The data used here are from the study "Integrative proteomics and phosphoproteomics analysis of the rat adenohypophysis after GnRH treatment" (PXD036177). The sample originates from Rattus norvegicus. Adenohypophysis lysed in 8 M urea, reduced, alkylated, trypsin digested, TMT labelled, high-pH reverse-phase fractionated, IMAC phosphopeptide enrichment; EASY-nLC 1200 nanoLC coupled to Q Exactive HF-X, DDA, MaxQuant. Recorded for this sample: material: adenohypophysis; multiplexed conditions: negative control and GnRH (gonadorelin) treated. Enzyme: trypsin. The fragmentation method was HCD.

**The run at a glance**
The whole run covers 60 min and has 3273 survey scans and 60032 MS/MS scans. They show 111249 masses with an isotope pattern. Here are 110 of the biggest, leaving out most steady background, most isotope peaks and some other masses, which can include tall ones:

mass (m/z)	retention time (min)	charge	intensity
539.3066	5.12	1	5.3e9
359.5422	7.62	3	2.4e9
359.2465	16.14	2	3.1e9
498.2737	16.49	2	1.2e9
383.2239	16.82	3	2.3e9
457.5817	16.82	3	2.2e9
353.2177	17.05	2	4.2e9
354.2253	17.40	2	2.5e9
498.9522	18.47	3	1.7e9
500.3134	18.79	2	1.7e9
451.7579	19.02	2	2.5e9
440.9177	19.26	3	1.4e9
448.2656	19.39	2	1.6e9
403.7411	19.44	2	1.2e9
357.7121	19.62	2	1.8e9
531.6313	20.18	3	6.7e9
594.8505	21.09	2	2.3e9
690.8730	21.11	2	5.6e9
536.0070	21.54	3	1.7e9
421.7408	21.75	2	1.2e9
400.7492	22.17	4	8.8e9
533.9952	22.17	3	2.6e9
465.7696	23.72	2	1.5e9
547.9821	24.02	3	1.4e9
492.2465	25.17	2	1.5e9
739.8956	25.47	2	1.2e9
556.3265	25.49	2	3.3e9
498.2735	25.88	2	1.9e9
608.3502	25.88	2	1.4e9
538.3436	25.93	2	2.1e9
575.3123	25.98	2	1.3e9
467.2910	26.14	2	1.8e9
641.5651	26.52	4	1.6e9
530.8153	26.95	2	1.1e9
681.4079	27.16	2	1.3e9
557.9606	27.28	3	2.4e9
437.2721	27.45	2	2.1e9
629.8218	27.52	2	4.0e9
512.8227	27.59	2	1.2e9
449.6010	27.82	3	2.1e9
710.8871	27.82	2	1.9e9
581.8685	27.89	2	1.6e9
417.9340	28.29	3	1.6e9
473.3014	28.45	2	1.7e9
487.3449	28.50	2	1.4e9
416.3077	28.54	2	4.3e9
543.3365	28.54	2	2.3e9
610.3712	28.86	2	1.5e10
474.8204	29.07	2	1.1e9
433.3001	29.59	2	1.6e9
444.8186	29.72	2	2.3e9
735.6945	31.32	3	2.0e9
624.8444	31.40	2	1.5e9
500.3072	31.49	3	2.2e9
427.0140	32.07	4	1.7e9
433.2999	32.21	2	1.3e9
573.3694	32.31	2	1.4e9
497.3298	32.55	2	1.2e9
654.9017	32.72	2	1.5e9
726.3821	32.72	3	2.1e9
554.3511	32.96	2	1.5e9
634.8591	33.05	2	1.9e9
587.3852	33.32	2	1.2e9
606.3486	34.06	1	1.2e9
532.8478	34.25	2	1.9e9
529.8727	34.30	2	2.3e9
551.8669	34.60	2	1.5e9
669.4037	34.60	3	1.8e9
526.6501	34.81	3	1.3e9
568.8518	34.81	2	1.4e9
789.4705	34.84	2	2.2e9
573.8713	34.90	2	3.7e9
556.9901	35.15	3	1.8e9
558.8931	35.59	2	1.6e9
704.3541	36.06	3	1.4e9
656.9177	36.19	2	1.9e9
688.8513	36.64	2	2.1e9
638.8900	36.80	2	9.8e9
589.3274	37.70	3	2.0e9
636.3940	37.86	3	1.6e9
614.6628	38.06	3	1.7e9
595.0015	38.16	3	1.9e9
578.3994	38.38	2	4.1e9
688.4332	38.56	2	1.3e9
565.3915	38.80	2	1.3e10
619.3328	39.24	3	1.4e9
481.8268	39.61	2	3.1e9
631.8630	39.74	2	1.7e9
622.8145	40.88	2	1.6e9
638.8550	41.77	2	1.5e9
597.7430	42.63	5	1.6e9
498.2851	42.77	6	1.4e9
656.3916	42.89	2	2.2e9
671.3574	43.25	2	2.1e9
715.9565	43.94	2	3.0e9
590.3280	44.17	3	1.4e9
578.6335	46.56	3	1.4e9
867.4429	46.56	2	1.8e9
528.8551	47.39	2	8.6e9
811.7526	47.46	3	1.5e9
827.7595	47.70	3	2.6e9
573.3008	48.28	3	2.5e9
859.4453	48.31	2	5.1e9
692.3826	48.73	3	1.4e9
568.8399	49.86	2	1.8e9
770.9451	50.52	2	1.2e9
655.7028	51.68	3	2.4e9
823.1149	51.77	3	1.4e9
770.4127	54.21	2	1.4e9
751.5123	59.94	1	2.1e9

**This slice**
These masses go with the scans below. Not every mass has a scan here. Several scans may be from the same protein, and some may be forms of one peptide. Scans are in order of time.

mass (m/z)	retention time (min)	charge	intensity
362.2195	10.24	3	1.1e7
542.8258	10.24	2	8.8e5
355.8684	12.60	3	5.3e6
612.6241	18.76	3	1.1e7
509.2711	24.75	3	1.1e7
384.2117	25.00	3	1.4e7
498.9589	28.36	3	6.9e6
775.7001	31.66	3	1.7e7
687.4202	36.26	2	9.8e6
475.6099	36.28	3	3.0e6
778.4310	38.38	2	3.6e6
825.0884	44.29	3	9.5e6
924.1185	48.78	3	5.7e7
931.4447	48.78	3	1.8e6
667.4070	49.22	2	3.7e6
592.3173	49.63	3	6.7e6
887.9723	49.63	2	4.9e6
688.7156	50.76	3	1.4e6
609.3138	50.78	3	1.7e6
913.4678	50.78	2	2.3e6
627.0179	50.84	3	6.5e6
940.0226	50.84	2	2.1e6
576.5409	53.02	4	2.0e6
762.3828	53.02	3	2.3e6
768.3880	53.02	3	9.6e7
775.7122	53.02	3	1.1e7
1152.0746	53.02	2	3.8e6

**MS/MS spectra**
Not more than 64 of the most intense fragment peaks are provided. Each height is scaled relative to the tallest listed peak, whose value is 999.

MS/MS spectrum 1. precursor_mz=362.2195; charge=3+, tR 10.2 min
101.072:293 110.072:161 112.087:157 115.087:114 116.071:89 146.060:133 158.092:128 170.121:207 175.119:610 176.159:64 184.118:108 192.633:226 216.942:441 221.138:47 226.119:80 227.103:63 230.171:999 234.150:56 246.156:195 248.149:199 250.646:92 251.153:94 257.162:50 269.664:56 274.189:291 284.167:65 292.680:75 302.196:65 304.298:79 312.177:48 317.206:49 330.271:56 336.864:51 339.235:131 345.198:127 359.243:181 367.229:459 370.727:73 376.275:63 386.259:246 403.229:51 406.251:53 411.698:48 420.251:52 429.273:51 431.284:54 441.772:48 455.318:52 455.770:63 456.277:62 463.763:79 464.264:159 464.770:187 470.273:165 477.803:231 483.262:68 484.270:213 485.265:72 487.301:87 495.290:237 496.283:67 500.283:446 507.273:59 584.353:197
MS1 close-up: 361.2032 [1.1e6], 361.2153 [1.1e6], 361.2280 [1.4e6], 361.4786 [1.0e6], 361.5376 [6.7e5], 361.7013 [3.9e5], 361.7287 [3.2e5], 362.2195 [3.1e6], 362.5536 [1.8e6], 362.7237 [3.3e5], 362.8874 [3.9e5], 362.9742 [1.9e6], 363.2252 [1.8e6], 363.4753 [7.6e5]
Ranked matches:
  [+229.1629]-DRPQIAR [0.99]
Peaks accounted for: Imm-Q at 101.072 | Imm-R-NH3 at 112.087 | y1-NH3 at 158.092 | y1 at 175.119 | whole tag at 230.171 | y2 at 246.156 | b2²⁺ at 251.153 | y5-NH3²⁺ at 284.167 | y5²⁺ at 292.680 | a1 at 317.206 | b1 at 345.198 | y3 at 359.243 | y6²⁺ at 370.727 | b5²⁺ at 420.251 | b6²⁺ at 455.770 | y4-NH3 at 470.273 | b2-NH3 at 484.270 | y4 at 487.301 | y5 at 584.353

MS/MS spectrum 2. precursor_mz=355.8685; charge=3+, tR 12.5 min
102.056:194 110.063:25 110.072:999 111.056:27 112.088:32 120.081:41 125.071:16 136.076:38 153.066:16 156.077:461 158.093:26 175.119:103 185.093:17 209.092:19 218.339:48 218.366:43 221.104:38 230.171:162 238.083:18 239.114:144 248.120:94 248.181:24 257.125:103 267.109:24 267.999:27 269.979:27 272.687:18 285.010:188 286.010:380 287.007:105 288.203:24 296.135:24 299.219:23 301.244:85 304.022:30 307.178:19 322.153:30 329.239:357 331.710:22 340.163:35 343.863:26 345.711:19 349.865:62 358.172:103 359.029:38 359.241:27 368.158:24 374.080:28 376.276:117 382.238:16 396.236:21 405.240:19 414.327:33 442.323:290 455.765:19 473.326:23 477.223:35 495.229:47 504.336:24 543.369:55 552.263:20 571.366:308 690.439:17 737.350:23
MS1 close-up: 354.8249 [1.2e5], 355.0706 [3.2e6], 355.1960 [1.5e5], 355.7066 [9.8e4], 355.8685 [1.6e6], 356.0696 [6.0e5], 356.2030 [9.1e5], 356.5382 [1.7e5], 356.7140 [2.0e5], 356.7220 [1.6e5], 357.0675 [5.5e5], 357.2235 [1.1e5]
Ranked matches:
  [+229.1629]-VLEHTTH [0.99]
Peaks accounted for: Imm-E at 102.056 | Imm-H at 110.072 | y1 at 156.077 | whole tag at 230.171 | y2-H2O at 239.114 | y4²⁺ at 248.120 | y2 at 257.125 | internal EH at 267.109 | a1 at 301.244 | b1 at 329.239 | y3-H2O at 340.163 | b4-H2O²⁺ at 345.711 | precursor-H2O³⁺ at 349.865 | y3 at 358.172 | internal EHT at 368.158 | b5-H2O²⁺ at 396.236 | b5²⁺ at 405.240 | a2 at 414.327 | b2 at 442.323 | b6²⁺ at 455.765 | y4-H2O at 477.223 | y4 at 495.229 | a3 at 543.369 | b3 at 571.366

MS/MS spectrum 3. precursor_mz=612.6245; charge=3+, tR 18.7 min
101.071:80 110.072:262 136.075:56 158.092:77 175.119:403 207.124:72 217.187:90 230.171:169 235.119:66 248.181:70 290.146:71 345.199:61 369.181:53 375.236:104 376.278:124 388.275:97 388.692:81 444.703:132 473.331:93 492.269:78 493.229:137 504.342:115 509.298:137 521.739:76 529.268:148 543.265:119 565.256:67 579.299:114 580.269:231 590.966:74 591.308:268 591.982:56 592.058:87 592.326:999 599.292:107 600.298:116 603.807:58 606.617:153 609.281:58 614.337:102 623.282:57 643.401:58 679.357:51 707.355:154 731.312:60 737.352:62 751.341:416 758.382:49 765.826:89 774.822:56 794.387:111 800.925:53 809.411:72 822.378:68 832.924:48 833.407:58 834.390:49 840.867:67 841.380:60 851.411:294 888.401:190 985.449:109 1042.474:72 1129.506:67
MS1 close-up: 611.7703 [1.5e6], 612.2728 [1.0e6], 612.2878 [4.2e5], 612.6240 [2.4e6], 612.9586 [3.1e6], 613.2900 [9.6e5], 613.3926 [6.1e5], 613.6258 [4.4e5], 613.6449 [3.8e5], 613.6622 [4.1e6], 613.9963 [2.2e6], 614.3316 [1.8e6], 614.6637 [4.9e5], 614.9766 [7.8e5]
Ranked matches:
  [+229.1629]-DFSQSGPHC[+57.0215]SESIR [0.99]
Peaks accounted for: Imm-Q at 101.071 | Imm-H at 110.072 | y1-NH3 at 158.092 | y1 at 175.119 | internal PH-CO at 207.124 | whole tag at 230.171 | internal PH at 235.119 | b1 at 345.199 | y3 at 375.236 | y7²⁺ at 444.703 | b2 at 492.269 | y8²⁺ at 493.229 | y9²⁺ at 521.739 | b8²⁺ at 543.265 | y10²⁺ at 565.256 | b3 at 579.299 | y5 at 591.308 | precursor-H2O³⁺ at 606.617 | b9²⁺ at 623.282 | a4 at 679.357 | b4 at 707.355 | b11²⁺ at 731.312 | y6 at 751.341 | b12-H2O²⁺ at 765.826 | b5 at 794.387 | b13-H2O²⁺ at 822.378 | b6-H2O at 833.407 | b6-NH3 at 834.390 | b6 at 851.411 | y7 at 888.401 | y8 at 985.449 | y9 at 1042.474 | y10 at 1129.506

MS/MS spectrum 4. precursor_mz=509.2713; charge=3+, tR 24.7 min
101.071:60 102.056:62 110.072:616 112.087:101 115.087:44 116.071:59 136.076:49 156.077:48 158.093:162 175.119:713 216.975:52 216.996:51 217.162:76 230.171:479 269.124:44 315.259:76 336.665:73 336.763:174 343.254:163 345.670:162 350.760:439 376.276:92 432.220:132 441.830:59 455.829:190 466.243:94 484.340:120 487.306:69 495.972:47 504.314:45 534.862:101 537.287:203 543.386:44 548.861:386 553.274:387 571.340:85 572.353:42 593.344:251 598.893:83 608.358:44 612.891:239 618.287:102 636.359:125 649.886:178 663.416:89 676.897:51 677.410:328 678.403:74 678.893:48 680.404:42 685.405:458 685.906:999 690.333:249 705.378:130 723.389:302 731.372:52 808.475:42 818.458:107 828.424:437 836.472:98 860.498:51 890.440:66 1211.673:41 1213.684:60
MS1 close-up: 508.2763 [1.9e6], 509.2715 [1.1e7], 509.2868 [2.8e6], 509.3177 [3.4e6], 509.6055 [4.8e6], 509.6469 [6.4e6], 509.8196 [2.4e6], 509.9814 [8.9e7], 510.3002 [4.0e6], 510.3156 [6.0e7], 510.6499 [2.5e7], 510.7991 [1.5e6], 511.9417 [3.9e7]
Ranked matches:
  [+229.1629]-GSYVSIHSSGFR [0.99]
Peaks accounted for: Imm-H at 110.072 | Imm-R-NH3 at 112.087 | Imm-Y at 136.076 | y1-NH3 at 158.093 | y1 at 175.119 | whole tag at 230.171 | y6-H2O²⁺ at 336.665 | y6²⁺ at 345.670 | y4 at 466.243 | b3 at 537.287 | y5 at 553.274 | a4 at 608.358 | b4 at 636.359 | y6 at 690.333 | b5-H2O at 705.378 | b5 at 723.389 | a6 at 808.475 | b6-H2O at 818.458 | b6 at 836.472
Probable co-eluting peptide: [+229.1629]-LK[+229.1629]PLGEQER (3+), giving y3 at 432.220 | y5 at 618.287 | y6 at 731.372 | y7 at 828.424

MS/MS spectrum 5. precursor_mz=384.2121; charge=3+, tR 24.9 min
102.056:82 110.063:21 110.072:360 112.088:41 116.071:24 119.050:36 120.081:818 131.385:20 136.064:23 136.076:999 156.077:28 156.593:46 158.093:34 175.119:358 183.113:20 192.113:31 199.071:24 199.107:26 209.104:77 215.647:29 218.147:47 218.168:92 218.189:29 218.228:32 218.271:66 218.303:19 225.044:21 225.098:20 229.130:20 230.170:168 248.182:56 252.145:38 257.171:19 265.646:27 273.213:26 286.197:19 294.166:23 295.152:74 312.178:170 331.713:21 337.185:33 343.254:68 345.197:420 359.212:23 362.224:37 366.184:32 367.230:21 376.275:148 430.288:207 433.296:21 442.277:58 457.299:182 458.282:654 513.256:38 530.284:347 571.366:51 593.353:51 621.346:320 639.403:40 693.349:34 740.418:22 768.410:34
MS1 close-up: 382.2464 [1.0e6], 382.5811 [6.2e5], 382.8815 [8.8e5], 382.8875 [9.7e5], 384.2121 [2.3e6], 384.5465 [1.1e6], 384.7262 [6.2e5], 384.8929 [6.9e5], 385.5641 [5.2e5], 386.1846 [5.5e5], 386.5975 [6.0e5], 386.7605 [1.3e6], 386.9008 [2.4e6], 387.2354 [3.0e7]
Ranked matches:
  [+229.1629]-DIYFAHR [0.99]
Peaks accounted for: Imm-H at 110.072 | Imm-R-NH3 at 112.088 | Imm-F at 120.081 | Imm-Y at 136.076 | y2²⁺ at 156.593 | y1-NH3 at 158.093 | y1 at 175.119 | y3²⁺ at 192.113 | internal AH at 209.104 | whole tag at 230.170 | y4²⁺ at 265.646 | y2-H2O at 294.166 | y2-NH3 at 295.152 | y2 at 312.178 | b1 at 345.197 | a2 at 430.288 | b2 at 458.282 | y4-NH3 at 513.256 | y4 at 530.284 | a3 at 593.353 | b3 at 621.346 | y5 at 693.349 | a4 at 740.418 | b4 at 768.410

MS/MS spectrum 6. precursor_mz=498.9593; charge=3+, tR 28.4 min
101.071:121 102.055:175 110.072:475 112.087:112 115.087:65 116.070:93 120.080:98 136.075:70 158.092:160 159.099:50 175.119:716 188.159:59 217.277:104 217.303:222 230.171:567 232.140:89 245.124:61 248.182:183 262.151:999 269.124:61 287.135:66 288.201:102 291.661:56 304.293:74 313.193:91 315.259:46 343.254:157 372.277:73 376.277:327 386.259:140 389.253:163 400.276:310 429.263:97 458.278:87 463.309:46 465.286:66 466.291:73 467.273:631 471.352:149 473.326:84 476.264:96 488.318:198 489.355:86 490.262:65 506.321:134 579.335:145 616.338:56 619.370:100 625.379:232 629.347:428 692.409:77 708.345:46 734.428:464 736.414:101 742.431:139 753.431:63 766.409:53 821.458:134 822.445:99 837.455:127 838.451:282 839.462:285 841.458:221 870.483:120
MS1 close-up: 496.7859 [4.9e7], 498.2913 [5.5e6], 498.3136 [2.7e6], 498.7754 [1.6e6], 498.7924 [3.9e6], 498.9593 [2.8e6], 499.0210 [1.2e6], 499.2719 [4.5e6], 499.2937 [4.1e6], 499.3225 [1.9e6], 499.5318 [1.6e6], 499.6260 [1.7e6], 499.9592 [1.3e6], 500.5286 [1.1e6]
Ranked matches:
  [+229.1629]-AQAEIQHVLTR [0.99]
Peaks accounted for: Imm-Q at 101.071 | Imm-E at 102.055 | Imm-H at 110.072 | Imm-R-NH3 at 112.087 | y1-NH3 at 158.092 | y1 at 175.119 | whole tag at 230.171 | y5²⁺ at 313.193 | y3 at 389.253 | b2 at 429.263 | y4 at 488.318 | y5 at 625.379 | b4 at 629.347 | y6-NH3 at 736.414 | b5 at 742.431 | y6 at 753.431 | b6 at 870.483

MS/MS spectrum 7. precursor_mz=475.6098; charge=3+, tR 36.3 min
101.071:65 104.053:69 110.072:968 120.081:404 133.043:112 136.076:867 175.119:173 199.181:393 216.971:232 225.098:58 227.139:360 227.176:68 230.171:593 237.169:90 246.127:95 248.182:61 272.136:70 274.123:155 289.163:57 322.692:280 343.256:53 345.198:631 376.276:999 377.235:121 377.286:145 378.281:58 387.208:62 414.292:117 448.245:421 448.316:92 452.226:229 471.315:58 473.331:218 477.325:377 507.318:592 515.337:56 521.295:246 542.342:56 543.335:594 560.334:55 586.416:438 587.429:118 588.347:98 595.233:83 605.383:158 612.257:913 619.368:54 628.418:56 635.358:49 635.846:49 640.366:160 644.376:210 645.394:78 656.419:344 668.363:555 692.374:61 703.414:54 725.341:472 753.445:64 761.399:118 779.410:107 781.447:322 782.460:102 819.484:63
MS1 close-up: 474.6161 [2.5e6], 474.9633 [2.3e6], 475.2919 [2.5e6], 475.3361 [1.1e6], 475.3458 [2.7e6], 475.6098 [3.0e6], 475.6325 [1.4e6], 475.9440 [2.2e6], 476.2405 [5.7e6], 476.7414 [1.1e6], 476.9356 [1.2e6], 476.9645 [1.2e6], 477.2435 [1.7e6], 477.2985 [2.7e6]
Ranked matches:
  [+229.1629]-YAGFIHMK[+229.1629] [0.95]
Peaks accounted for: Imm-M at 104.053 | Imm-H at 110.072 | Imm-F at 120.081 | Imm-Y at 136.076 | whole tag at 230.171 | y3²⁺ at 322.692 | y1 at 376.276 | y2 at 507.318 | b3 at 521.295 | a4 at 640.366 | y3 at 644.376 | b4 at 668.363 | b5 at 781.447

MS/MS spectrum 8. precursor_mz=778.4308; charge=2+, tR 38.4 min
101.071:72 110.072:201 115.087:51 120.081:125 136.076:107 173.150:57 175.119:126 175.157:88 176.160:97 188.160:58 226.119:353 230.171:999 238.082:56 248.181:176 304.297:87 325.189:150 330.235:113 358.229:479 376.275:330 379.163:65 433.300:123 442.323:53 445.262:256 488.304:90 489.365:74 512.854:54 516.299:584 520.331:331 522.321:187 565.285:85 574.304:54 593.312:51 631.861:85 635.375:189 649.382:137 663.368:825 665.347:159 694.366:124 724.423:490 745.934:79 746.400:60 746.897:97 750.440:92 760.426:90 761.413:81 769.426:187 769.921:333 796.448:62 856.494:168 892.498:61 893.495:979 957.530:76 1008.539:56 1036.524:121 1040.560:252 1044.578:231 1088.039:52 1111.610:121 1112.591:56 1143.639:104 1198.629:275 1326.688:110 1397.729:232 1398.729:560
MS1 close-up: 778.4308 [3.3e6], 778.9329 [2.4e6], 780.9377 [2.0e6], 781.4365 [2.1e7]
Ranked matches: unknown

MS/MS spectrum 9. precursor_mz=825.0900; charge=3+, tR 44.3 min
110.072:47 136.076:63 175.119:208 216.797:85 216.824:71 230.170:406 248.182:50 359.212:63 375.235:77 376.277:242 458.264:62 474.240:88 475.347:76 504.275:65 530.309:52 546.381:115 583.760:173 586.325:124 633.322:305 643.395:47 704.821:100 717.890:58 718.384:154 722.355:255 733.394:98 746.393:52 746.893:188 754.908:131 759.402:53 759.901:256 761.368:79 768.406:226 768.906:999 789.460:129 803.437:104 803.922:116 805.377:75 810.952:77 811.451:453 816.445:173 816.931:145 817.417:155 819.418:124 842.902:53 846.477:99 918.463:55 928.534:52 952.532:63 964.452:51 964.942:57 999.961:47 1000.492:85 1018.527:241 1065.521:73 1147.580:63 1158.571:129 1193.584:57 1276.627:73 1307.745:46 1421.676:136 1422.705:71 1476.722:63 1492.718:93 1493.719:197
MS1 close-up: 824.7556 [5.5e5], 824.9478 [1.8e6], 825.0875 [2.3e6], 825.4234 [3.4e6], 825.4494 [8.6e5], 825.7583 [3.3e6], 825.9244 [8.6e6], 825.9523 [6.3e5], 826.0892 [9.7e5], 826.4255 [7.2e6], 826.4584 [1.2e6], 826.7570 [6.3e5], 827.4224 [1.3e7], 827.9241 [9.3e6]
Ranked matches:
  [+229.1629]-EDC[+57.0215]NRFDLELYNEAVK[+229.1629] [0.99]
Peaks accounted for: Imm-Y at 136.076 | whole tag at 230.170 | b1 at 359.212 | y1 at 376.277 | b2 at 474.240 | y2 at 475.347 | y3 at 546.381 | b7²⁺ at 583.760 | b9²⁺ at 704.821 | b10²⁺ at 761.368 | y5 at 789.460 | precursor-NH3³⁺ at 819.418 | b11²⁺ at 842.902 | y6 at 952.532 | b13²⁺ at 964.452 | b14²⁺ at 999.961 | y9 at 1307.745

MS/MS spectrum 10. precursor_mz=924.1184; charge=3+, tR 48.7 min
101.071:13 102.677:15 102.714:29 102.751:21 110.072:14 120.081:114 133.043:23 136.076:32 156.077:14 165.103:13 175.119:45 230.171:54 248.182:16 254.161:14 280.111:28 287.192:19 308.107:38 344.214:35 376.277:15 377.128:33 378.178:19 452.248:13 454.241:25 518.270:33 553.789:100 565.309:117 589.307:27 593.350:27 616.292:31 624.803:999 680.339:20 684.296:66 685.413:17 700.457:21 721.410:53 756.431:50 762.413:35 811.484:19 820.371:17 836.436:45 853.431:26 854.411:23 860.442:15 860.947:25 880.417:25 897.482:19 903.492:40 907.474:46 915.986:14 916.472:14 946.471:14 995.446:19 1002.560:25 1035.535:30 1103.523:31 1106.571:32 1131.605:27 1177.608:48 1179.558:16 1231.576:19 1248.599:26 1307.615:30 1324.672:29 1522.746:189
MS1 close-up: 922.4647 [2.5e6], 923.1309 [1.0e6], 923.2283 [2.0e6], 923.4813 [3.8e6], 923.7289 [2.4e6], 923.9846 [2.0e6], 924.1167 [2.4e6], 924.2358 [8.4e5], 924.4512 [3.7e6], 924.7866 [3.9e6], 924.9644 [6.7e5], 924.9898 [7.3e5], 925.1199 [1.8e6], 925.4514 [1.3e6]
Ranked matches:
  [+229.1629]-GGPPFAFVEFEDPRDAEDAVYGR [0.99]
Peaks accounted for: Imm-F at 120.081 | Imm-Y at 136.076 | y1 at 175.119 | whole tag at 230.171 | internal PR at 254.161 | b1 at 287.192 | b2 at 344.214 | y3-NH3 at 378.178 | y5 at 565.309 | y11-NH3²⁺ at 616.292 | y11²⁺ at 624.803 | y6 at 680.339 | internal PRDAED at 684.296 | b6 at 756.431 | y14²⁺ at 820.371 | y8 at 880.417 | b7 at 903.492 | y9 at 995.446 | b8 at 1002.560 | b18²⁺ at 1103.523 | b9 at 1131.605 | b20-H2O²⁺ at 1179.558 | y11-NH3 at 1231.576 | y11 at 1248.599 | b12 at 1522.746

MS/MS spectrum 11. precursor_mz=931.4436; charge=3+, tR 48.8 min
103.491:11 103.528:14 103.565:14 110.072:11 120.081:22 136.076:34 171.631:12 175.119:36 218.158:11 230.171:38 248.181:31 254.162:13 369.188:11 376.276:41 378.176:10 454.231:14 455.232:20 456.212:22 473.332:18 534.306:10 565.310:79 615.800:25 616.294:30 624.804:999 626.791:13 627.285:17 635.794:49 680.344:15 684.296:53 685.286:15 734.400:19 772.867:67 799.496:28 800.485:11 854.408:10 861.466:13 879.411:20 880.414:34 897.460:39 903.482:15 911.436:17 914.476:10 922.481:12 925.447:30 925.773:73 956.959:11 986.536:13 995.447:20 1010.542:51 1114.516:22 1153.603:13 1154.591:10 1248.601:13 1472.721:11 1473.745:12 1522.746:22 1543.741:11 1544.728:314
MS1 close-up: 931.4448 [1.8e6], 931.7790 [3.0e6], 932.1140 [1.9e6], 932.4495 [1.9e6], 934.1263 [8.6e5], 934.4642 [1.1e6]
Ranked matches:
  [+229.1629]-GGPPFAFVEFEDPRDAEDAVYGR with a sodium ion in place of a proton (+21.982 Da); the site is not settled [0.40]
  other [0.60]
Peaks accounted for: Imm-F at 120.081 | Imm-Y at 136.076 | y1 at 175.119 | whole tag at 230.171 | internal PR at 254.162 | internal DPR at 369.188 | y3-NH3 at 378.176 | y5 at 565.310 | y11-H2O²⁺ at 615.800 | y11-NH3²⁺ at 616.294 | y11²⁺ at 624.804 | y6 at 680.344 | internal PRDAED at 684.296 | y8 at 880.414 | precursor-H2O³⁺ at 925.447 | precursor-NH3³⁺ at 925.773 | b15²⁺ at 956.959 | y9 at 995.447 | b18²⁺ at 1114.516 | y11 at 1248.601 | b12 at 1544.728

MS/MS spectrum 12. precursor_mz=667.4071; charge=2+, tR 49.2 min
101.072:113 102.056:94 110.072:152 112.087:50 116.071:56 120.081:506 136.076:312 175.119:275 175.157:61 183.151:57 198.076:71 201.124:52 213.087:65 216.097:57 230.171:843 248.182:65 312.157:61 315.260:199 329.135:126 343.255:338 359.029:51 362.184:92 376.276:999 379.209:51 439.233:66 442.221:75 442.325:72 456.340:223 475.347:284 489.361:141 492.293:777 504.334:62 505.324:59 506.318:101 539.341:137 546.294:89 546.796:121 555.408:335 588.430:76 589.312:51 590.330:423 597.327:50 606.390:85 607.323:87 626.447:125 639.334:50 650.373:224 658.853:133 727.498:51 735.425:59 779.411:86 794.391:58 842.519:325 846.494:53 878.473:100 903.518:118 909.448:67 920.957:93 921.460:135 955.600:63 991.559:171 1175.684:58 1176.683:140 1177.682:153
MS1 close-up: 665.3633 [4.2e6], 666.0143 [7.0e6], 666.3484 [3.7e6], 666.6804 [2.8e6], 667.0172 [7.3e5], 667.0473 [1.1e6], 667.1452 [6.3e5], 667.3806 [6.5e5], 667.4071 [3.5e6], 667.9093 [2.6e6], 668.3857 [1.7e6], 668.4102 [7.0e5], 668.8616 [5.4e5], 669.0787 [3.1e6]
Ranked matches:
  [+229.1629]-ILVATN[+0.9840]LFGR [0.99]
Peaks accounted for: Imm-R-NH3 at 112.087 | Imm-F at 120.081 | y1 at 175.119 | whole tag at 230.171 | a1 at 315.260 | b1 at 343.255 | y3-NH3 at 362.184 | y3 at 379.209 | b2 at 456.340 | y4 at 492.293 | b3 at 555.408 | y5 at 607.323 | b4 at 626.447 | b5 at 727.498 | y7 at 779.411 | b6 at 842.519 | y8 at 878.473 | b7 at 955.600 | y9 at 991.559

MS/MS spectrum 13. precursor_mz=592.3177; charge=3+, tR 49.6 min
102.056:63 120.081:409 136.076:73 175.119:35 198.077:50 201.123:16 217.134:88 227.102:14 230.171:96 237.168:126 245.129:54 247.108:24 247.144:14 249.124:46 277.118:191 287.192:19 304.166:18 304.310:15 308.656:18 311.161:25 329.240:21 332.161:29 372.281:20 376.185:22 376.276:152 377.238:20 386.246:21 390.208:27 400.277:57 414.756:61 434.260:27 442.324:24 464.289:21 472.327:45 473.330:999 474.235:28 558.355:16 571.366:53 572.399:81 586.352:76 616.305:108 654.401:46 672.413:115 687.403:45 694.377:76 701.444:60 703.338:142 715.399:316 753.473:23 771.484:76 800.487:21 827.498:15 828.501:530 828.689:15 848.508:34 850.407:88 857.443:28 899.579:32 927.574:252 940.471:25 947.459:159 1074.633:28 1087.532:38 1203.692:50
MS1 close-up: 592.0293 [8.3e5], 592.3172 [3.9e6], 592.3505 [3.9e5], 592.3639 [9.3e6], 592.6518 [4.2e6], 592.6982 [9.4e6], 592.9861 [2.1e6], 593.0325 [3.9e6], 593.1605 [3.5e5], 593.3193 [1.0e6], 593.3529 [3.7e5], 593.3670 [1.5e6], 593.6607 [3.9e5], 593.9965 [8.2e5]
Ranked matches:
  [+229.1629]-GIWELPFSPENTR [0.99]
Peaks accounted for: Imm-E at 102.056 | Imm-F at 120.081 | y1 at 175.119 | whole tag at 230.171 | b1 at 287.192 | y5²⁺ at 308.656 | internal PFS at 332.161 | a2 at 372.281 | y3 at 390.208 | b2 at 400.277 | y8²⁺ at 474.235 | b3 at 586.352 | y5 at 616.305 | a4 at 687.403 | y6 at 703.338 | b4 at 715.399 | y7 at 850.407 | y8 at 947.459
Probable co-eluting peptide: [+229.1629]-VLETVGVFEVPK[+229.1629] (3+), giving y1 at 376.276 | b2 at 442.324 | y2 at 473.330 | b3 at 571.366 | y3 at 572.399 | b4 at 672.413 | y4 at 701.444 | b5 at 771.484 | b6 at 828.501 | y5 at 848.508 | b7 at 927.574 | b9 at 1203.692

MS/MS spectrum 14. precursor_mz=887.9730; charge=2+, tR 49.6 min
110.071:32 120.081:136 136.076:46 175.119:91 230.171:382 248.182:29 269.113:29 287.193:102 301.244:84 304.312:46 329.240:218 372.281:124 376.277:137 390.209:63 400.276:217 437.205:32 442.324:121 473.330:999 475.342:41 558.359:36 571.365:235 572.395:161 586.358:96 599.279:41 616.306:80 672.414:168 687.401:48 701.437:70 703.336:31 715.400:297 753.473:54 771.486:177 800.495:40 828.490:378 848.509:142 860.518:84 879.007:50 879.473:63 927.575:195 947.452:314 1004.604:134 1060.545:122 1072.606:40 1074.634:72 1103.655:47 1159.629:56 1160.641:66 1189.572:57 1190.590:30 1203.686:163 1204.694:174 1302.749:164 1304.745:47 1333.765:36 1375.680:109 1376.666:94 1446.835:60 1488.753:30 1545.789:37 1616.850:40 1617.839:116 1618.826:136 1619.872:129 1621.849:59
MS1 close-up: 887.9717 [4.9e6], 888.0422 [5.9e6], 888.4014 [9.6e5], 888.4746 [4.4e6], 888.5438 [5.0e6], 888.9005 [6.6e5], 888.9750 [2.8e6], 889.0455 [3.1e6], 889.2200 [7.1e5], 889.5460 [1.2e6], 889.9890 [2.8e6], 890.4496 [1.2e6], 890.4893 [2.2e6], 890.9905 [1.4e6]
The same neutral mass as scan 13, at another charge and at about the same time. The peaks in common include that scan's b2, b3, b4, y1, y3, y5, y6 and y8.
Ranked matches:
  [+229.1629]-GIWELPFSPENTR [0.99]
Peaks accounted for: Imm-F at 120.081 | y1 at 175.119 | whole tag at 230.171 | b1 at 287.193 | a2 at 372.281 | y3 at 390.209 | b2 at 400.276 | a3 at 558.359 | b3 at 586.358 | y5-NH3 at 599.279 | y5 at 616.306 | a4 at 687.401 | y6 at 703.336 | b4 at 715.400 | b5 at 828.490 | y8 at 947.452 | y9 at 1060.545 | b7 at 1072.606 | b8 at 1159.629 | b8 isotope at 1160.641 | y11 at 1375.680 | y12 at 1488.753
Probable co-eluting peptide: [+229.1629]-VLETVGVFEVPK[+229.1629] (2+), giving y1 at 376.277 | b2 at 442.324 | y2 at 473.330 | b3 at 571.365 | y3 at 572.395 | b4 at 672.414 | y4 at 701.437 | b5 at 771.486 | y5 at 848.509 | b7 at 927.575 | y7 at 1004.604 | b9 at 1203.686 | b10 at 1302.749 | y10 at 1333.765 | y11 at 1446.835

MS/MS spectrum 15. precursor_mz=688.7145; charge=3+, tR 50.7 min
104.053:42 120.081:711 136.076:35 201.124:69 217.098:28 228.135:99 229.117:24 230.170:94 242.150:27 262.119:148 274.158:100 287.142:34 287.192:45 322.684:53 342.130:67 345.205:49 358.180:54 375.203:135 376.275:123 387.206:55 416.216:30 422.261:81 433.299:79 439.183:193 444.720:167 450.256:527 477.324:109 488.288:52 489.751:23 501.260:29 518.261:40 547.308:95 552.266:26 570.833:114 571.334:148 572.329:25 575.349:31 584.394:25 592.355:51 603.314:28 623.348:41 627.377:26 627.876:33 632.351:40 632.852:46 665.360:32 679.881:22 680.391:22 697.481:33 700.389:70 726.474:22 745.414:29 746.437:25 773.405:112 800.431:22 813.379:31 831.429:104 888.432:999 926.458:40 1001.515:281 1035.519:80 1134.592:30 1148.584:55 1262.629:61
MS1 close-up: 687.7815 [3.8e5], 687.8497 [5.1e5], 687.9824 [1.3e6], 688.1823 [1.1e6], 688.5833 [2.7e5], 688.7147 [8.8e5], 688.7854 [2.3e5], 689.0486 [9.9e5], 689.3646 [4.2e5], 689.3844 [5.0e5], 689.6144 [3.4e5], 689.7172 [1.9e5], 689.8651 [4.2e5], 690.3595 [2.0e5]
Ranked matches:
  [+229.1629]-EPPFMFGVLQPN[+0.9840]TK[+229.1629] [0.95]
Peaks accounted for: Imm-M at 104.053 | Imm-F at 120.081 | whole tag at 230.170 | y4²⁺ at 345.205 | y1 at 376.275 | y2 at 477.324 | y3 at 592.355 | b4 at 700.389 | y5-NH3 at 800.431 | b5 at 831.429 | b7 at 1035.519 | b8 at 1134.592

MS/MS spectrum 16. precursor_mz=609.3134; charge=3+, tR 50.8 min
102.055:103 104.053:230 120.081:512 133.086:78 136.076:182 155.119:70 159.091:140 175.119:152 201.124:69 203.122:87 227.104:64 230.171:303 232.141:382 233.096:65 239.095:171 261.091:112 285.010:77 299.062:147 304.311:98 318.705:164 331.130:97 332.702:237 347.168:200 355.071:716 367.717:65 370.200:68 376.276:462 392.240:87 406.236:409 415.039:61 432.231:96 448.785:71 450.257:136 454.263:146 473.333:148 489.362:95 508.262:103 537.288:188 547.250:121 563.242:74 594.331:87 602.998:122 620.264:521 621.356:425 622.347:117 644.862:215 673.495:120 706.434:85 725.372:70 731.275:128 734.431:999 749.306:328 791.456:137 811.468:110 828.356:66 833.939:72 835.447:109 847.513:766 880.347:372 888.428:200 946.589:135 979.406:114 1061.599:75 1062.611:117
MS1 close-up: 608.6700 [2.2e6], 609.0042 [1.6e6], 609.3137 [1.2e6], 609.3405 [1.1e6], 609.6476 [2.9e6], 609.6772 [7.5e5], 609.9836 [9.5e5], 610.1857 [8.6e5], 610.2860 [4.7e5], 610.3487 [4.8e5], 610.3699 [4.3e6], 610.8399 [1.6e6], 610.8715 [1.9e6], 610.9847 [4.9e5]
Ranked matches:
  [+229.1629]-DYLLLVMEGTDDGR [0.99]
Peaks accounted for: Imm-E at 102.055 | Imm-M at 104.053 | Imm-Y at 136.076 | y1 at 175.119 | whole tag at 230.171 | y2 at 232.141 | internal ME-CO at 233.096 | internal ME at 261.091 | y3 at 347.168 | b2 at 508.262 | y5 at 563.242 | y6 at 620.264 | a4 at 706.434 | b4 at 734.431 | y7 at 749.306 | b5 at 847.513 | y8 at 880.347 | b6 at 946.589

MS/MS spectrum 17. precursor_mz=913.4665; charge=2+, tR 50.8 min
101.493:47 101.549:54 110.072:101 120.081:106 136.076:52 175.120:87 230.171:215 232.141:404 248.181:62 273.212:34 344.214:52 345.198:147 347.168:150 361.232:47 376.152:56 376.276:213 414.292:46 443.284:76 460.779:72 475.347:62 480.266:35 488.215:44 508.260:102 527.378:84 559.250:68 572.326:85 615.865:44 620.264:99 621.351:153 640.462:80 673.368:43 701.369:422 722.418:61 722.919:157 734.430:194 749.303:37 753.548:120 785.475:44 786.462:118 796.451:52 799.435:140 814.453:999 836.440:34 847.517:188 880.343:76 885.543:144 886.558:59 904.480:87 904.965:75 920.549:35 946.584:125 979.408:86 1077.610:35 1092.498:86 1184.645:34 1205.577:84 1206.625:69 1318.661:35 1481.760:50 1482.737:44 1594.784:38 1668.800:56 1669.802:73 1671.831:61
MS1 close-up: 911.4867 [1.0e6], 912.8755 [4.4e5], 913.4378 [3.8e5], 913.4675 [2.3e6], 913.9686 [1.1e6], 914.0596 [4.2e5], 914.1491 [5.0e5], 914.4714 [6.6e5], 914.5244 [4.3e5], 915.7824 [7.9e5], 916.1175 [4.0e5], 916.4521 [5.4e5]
The same neutral mass as scan 16, at another charge and at about the same time. Shared peaks include that scan's b5, b6, y1, y2, y3, y6, y7 and y8.
Ranked matches:
  [+229.1629]-DYLLLVMEGTDDGR [0.99]
Peaks accounted for: Imm-Y at 136.076 | y1 at 175.120 | whole tag at 230.171 | y2 at 232.141 | b1 at 345.198 | y3 at 347.168 | a2 at 480.266 | b2 at 508.260 | y6 at 620.264 | b3 at 621.351 | b4 at 734.430 | y7 at 749.303 | b5 at 847.517 | y8 at 880.343 | precursor-NH3²⁺ at 904.965 | b6 at 946.584 | y9 at 979.408 | b7 at 1077.610 | y10 at 1092.498 | y11 at 1205.577 | y12 at 1318.661 | b12 at 1594.784

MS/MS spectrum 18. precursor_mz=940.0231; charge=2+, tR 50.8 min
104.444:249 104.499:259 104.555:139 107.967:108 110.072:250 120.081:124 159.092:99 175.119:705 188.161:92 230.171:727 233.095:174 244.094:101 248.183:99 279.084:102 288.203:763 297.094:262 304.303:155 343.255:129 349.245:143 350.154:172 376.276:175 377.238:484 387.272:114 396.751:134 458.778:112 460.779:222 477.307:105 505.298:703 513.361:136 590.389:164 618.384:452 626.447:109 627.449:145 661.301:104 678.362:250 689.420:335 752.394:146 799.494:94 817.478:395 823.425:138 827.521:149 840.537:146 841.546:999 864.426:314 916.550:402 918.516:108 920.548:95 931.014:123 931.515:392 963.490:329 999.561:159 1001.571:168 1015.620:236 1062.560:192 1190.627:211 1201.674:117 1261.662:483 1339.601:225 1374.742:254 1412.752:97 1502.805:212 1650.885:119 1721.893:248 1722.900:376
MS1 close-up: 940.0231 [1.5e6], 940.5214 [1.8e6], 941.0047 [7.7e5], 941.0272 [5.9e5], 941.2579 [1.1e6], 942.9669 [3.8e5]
Ranked matches:
  [+229.1629]-FQIAQVVGESTAMLR [0.99]
Peaks accounted for: Imm-F at 120.081 | y1 at 175.119 | whole tag at 230.171 | y2 at 288.203 | a1 at 349.245 | b1 at 377.238 | a2 at 477.307 | b2 at 505.298 | a3 at 590.389 | b3 at 618.384 | y6 at 678.362 | b4 at 689.420 | b5 at 817.478 | y8 at 864.426 | b6 at 916.550 | precursor-H2O²⁺ at 931.014 | precursor-NH3²⁺ at 931.515 | y9 at 963.490 | b7 at 1015.620 | y10 at 1062.560 | y11 at 1190.627 | b9 at 1201.674 | y12 at 1261.662 | y13 at 1374.742 | y14 at 1502.805

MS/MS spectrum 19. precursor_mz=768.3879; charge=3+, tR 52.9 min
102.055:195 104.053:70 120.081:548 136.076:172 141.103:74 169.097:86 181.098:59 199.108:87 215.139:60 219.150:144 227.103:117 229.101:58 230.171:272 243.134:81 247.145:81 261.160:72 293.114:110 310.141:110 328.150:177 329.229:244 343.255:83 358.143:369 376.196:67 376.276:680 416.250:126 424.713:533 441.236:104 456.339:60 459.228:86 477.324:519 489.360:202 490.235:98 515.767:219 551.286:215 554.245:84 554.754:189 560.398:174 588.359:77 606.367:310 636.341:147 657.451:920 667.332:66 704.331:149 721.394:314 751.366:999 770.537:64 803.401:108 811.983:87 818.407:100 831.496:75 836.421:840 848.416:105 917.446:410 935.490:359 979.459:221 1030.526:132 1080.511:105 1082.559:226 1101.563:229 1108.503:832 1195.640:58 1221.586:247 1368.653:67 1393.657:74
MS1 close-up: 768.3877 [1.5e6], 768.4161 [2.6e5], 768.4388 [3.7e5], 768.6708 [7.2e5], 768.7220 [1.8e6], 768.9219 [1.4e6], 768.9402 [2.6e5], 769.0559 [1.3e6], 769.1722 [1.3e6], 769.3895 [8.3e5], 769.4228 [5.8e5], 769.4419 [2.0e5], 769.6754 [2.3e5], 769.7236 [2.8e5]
Ranked matches:
  [+229.1629]-FMQDPMEIFVDDETK[+229.1629] [0.99]
Peaks accounted for: Imm-E at 102.055 | Imm-M at 104.053 | Imm-F at 120.081 | internal EI-CO at 215.139 | internal FV-CO at 219.150 | internal PM at 229.101 | whole tag at 230.171 | internal EI at 243.134 | internal FV at 247.145 | internal IF at 261.160 | internal PME at 358.143 | y1 at 376.276 | y2 at 477.324 | y3-H2O at 588.359 | y3 at 606.367 | b3 at 636.341 | y4 at 721.394 | b4 at 751.366 | y5-H2O at 818.407 | y5 at 836.421 | b5 at 848.416 | y6 at 935.490 | b6 at 979.459 | a7 at 1080.511 | y7 at 1082.559 | b7 at 1108.503 | y8 at 1195.640 | b8 at 1221.586 | b9 at 1368.653

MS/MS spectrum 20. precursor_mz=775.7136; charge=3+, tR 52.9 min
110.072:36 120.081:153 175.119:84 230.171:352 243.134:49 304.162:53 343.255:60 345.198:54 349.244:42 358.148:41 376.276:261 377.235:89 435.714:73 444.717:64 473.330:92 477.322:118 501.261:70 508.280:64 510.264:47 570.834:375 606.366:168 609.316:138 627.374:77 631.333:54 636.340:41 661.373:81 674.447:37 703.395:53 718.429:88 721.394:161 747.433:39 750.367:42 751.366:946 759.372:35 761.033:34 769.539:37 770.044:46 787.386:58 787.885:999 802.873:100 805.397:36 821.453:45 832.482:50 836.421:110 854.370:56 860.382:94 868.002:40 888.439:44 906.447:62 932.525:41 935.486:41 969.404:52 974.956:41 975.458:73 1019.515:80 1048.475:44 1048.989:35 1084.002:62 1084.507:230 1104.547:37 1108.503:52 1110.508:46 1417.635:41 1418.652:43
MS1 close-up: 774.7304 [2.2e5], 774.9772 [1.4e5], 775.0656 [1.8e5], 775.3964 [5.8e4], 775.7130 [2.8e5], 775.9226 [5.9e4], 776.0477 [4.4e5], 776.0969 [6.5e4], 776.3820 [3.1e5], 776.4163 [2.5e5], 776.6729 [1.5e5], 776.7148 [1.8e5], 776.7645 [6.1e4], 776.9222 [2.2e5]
Ranked matches: no peptide assigned

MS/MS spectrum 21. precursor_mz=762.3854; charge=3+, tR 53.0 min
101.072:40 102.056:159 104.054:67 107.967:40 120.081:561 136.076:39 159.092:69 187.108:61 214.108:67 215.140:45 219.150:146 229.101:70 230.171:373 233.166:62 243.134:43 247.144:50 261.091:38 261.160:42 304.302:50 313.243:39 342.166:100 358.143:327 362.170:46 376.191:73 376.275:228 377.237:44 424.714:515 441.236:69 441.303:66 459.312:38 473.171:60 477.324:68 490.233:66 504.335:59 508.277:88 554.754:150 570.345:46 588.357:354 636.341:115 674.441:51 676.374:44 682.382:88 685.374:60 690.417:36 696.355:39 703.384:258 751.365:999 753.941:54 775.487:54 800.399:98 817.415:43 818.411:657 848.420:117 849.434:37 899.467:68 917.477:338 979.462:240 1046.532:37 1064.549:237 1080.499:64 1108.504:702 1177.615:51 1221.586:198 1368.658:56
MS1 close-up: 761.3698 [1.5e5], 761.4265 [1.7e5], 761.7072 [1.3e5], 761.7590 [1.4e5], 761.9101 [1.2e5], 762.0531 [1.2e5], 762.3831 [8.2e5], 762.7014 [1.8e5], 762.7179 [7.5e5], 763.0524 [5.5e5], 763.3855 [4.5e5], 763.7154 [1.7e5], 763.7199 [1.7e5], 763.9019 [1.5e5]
Ranked matches:
  [+229.1629]-FMQDPMEIFVDDE[-18.0106]TK[+229.1629] [0.45]
  [+229.1629]-FMQDPMEIFVDDET[-18.0106]K[+229.1629] [0.45]
Peaks accounted for (top candidate): Imm-Q at 101.072 | Imm-E at 102.056 | Imm-M at 104.054 | Imm-F at 120.081 | internal EI-CO at 215.140 | internal FV-CO at 219.150 | internal PM at 229.101 | whole tag at 230.171 | internal IF-CO at 233.166 | internal EI at 243.134 | internal FV at 247.144 | internal ME at 261.091 | internal IF at 261.160 | internal PME at 358.143 | internal FVD at 362.170 | y1 at 376.275 | b1 at 377.237 | y2-H2O at 459.312 | internal DPME at 473.171 | y2 at 477.324 | b2 at 508.277 | y3-H2O at 570.345 | y3 at 588.357 | b3 at 636.341 | y4-H2O at 685.374 | y4 at 703.384 | b4 at 751.365 | y5-H2O at 800.399 | y5 at 818.411 | b5 at 848.420 | y6-H2O at 899.467 | y6 at 917.477 | b6 at 979.462 | y7-H2O at 1046.532 | y7 at 1064.549 | b7 at 1108.504 | b8 at 1221.586 | b9 at 1368.658

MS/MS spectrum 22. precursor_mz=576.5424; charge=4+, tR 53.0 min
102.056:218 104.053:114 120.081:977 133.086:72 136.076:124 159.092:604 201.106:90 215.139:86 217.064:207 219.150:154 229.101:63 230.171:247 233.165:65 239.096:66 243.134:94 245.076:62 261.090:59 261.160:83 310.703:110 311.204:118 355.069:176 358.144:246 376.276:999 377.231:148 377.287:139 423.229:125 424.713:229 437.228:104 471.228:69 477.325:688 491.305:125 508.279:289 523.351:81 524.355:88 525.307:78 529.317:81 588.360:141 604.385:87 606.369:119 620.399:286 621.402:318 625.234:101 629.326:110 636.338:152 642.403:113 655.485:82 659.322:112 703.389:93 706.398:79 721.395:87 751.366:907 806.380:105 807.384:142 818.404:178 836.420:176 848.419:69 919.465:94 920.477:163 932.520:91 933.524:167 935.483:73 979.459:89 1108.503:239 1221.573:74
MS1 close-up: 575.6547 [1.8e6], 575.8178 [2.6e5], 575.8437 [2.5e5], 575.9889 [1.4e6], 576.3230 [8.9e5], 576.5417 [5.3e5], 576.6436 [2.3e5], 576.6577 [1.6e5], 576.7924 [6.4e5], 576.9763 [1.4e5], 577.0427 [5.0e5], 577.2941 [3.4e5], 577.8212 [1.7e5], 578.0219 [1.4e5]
The same neutral mass as scan 19, in a different charge state and at about the same time. Recurring here: that scan's b6, b7, y1, y2, y3, y4, y5 and y6.
Ranked matches:
  [+229.1629]-FMQDPMEIFVDDETK[+229.1629] [0.99]
Peaks accounted for: Imm-E at 102.056 | Imm-M at 104.053 | Imm-F at 120.081 | internal PM-CO at 201.106 | internal EI-CO at 215.139 | internal PM at 229.101 | whole tag at 230.171 | internal IF-CO at 233.165 | internal EI at 243.134 | internal DE at 245.076 | internal ME at 261.090 | internal IF at 261.160 | internal PME at 358.144 | y1 at 376.276 | internal PMEI at 471.228 | y2 at 477.325 | b2 at 508.279 | y3-H2O at 588.360 | y3 at 606.369 | b3 at 636.338 | y4-H2O at 703.389 | y4 at 721.395 | b4 at 751.366 | y5-H2O at 818.404 | y5 at 836.420 | b5 at 848.419 | y6 at 935.483 | b6 at 979.459 | b7 at 1108.503

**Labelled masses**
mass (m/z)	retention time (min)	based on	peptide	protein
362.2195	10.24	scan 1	[+229.1629]-DRPQIAR	Nipbl
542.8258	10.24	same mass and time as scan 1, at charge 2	[+229.1629]-DRPQIAR	Nipbl
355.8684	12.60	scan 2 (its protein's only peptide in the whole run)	[+229.1629]-VLEHTTH	Aga (rests on one peptide)
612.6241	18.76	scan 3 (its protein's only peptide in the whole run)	[+229.1629]-DFSQSGPHC[+57.0215]SESIR	Prcp (rests on one peptide)
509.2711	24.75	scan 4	[+229.1629]-GSYVSIHSSGFR	Ddx39b (or a close relative)
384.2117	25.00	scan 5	[+229.1629]-DIYFAHR	Smpd2
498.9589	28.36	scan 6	[+229.1629]-AQAEIQHVLTR	Smpd2
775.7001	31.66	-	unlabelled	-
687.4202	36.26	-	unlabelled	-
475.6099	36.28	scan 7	[+229.1629]-YAGFIHMK[+229.1629]	Nipbl
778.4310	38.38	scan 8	unlabelled	-
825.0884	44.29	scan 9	[+229.1629]-EDC[+57.0215]NRFDLELYNEAVK[+229.1629]	Rpa3
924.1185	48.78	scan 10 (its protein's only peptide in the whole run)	[+229.1629]-GGPPFAFVEFEDPRDAEDAVYGR	Srsf1 (rests on one peptide)
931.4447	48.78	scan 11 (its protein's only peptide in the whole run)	[+229.1629]-GGPPFAFVEFEDPRDAEDAVYGR plus a sodium ion in place of a proton (+21.982 Da), site not determined (only a guess)	Srsf1, if the peptide is right (rests on one peptide)
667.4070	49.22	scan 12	[+229.1629]-ILVATN[+0.9840]LFGR	Ddx39b (or a close relative)
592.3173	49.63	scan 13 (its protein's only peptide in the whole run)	[+229.1629]-GIWELPFSPENTR	Serpina6 (rests on one peptide)
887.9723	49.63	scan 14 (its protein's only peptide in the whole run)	[+229.1629]-GIWELPFSPENTR	Serpina6 (rests on one peptide)
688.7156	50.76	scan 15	[+229.1629]-EPPFMFGVLQPN[+0.9840]TK[+229.1629]	Apmap
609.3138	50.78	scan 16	[+229.1629]-DYLLLVMEGTDDGR	Apmap
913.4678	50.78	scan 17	[+229.1629]-DYLLLVMEGTDDGR	Apmap
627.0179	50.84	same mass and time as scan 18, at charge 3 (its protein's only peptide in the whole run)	[+229.1629]-FQIAQVVGESTAMLR	Nt5c3b (rests on one peptide)
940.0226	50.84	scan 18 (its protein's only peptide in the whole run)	[+229.1629]-FQIAQVVGESTAMLR	Nt5c3b (rests on one peptide)
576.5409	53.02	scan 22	[+229.1629]-FMQDPMEIFVDDETK[+229.1629]	Ddx39b
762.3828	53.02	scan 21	[+229.1629]-FMQDPMEIFVDDE[-18.0106]TK[+229.1629] (site uncertain)	Ddx39b
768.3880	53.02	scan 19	[+229.1629]-FMQDPMEIFVDDETK[+229.1629]	Ddx39b
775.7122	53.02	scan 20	unlabelled	-
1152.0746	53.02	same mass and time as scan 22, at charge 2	[+229.1629]-FMQDPMEIFVDDETK[+229.1629]	Ddx39b

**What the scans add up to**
- Scans 1 and 7: 2 peptides of Nipped-B protein (Nipbl, A0A0G2K0J4). These scans cover residues 2343-2350 and 2714-2720 of its 2798 residues.
- Scans 4, 12, 19, 21 and 22: 3 peptides of Spliceosome RNA helicase Ddx39b (Ddx39b, Q63413). These scans cover residues 37-48, 242-256 and 340-349 of its 428 residues. 2 of the peptides could also come from a close relative.
- Scans 5 and 6: 2 peptides of Sphingomyelin phosphodiesterase 2 (Smpd2, Q9ET64). These scans cover residues 146-152 and 385-395 of its 422 residues.
- Scans 15, 16 and 17: 2 peptides of Adipocyte plasma membrane-associated protein (Apmap, Q7TP48). These scans cover residues 34-47 and 185-198 of its 376 residues.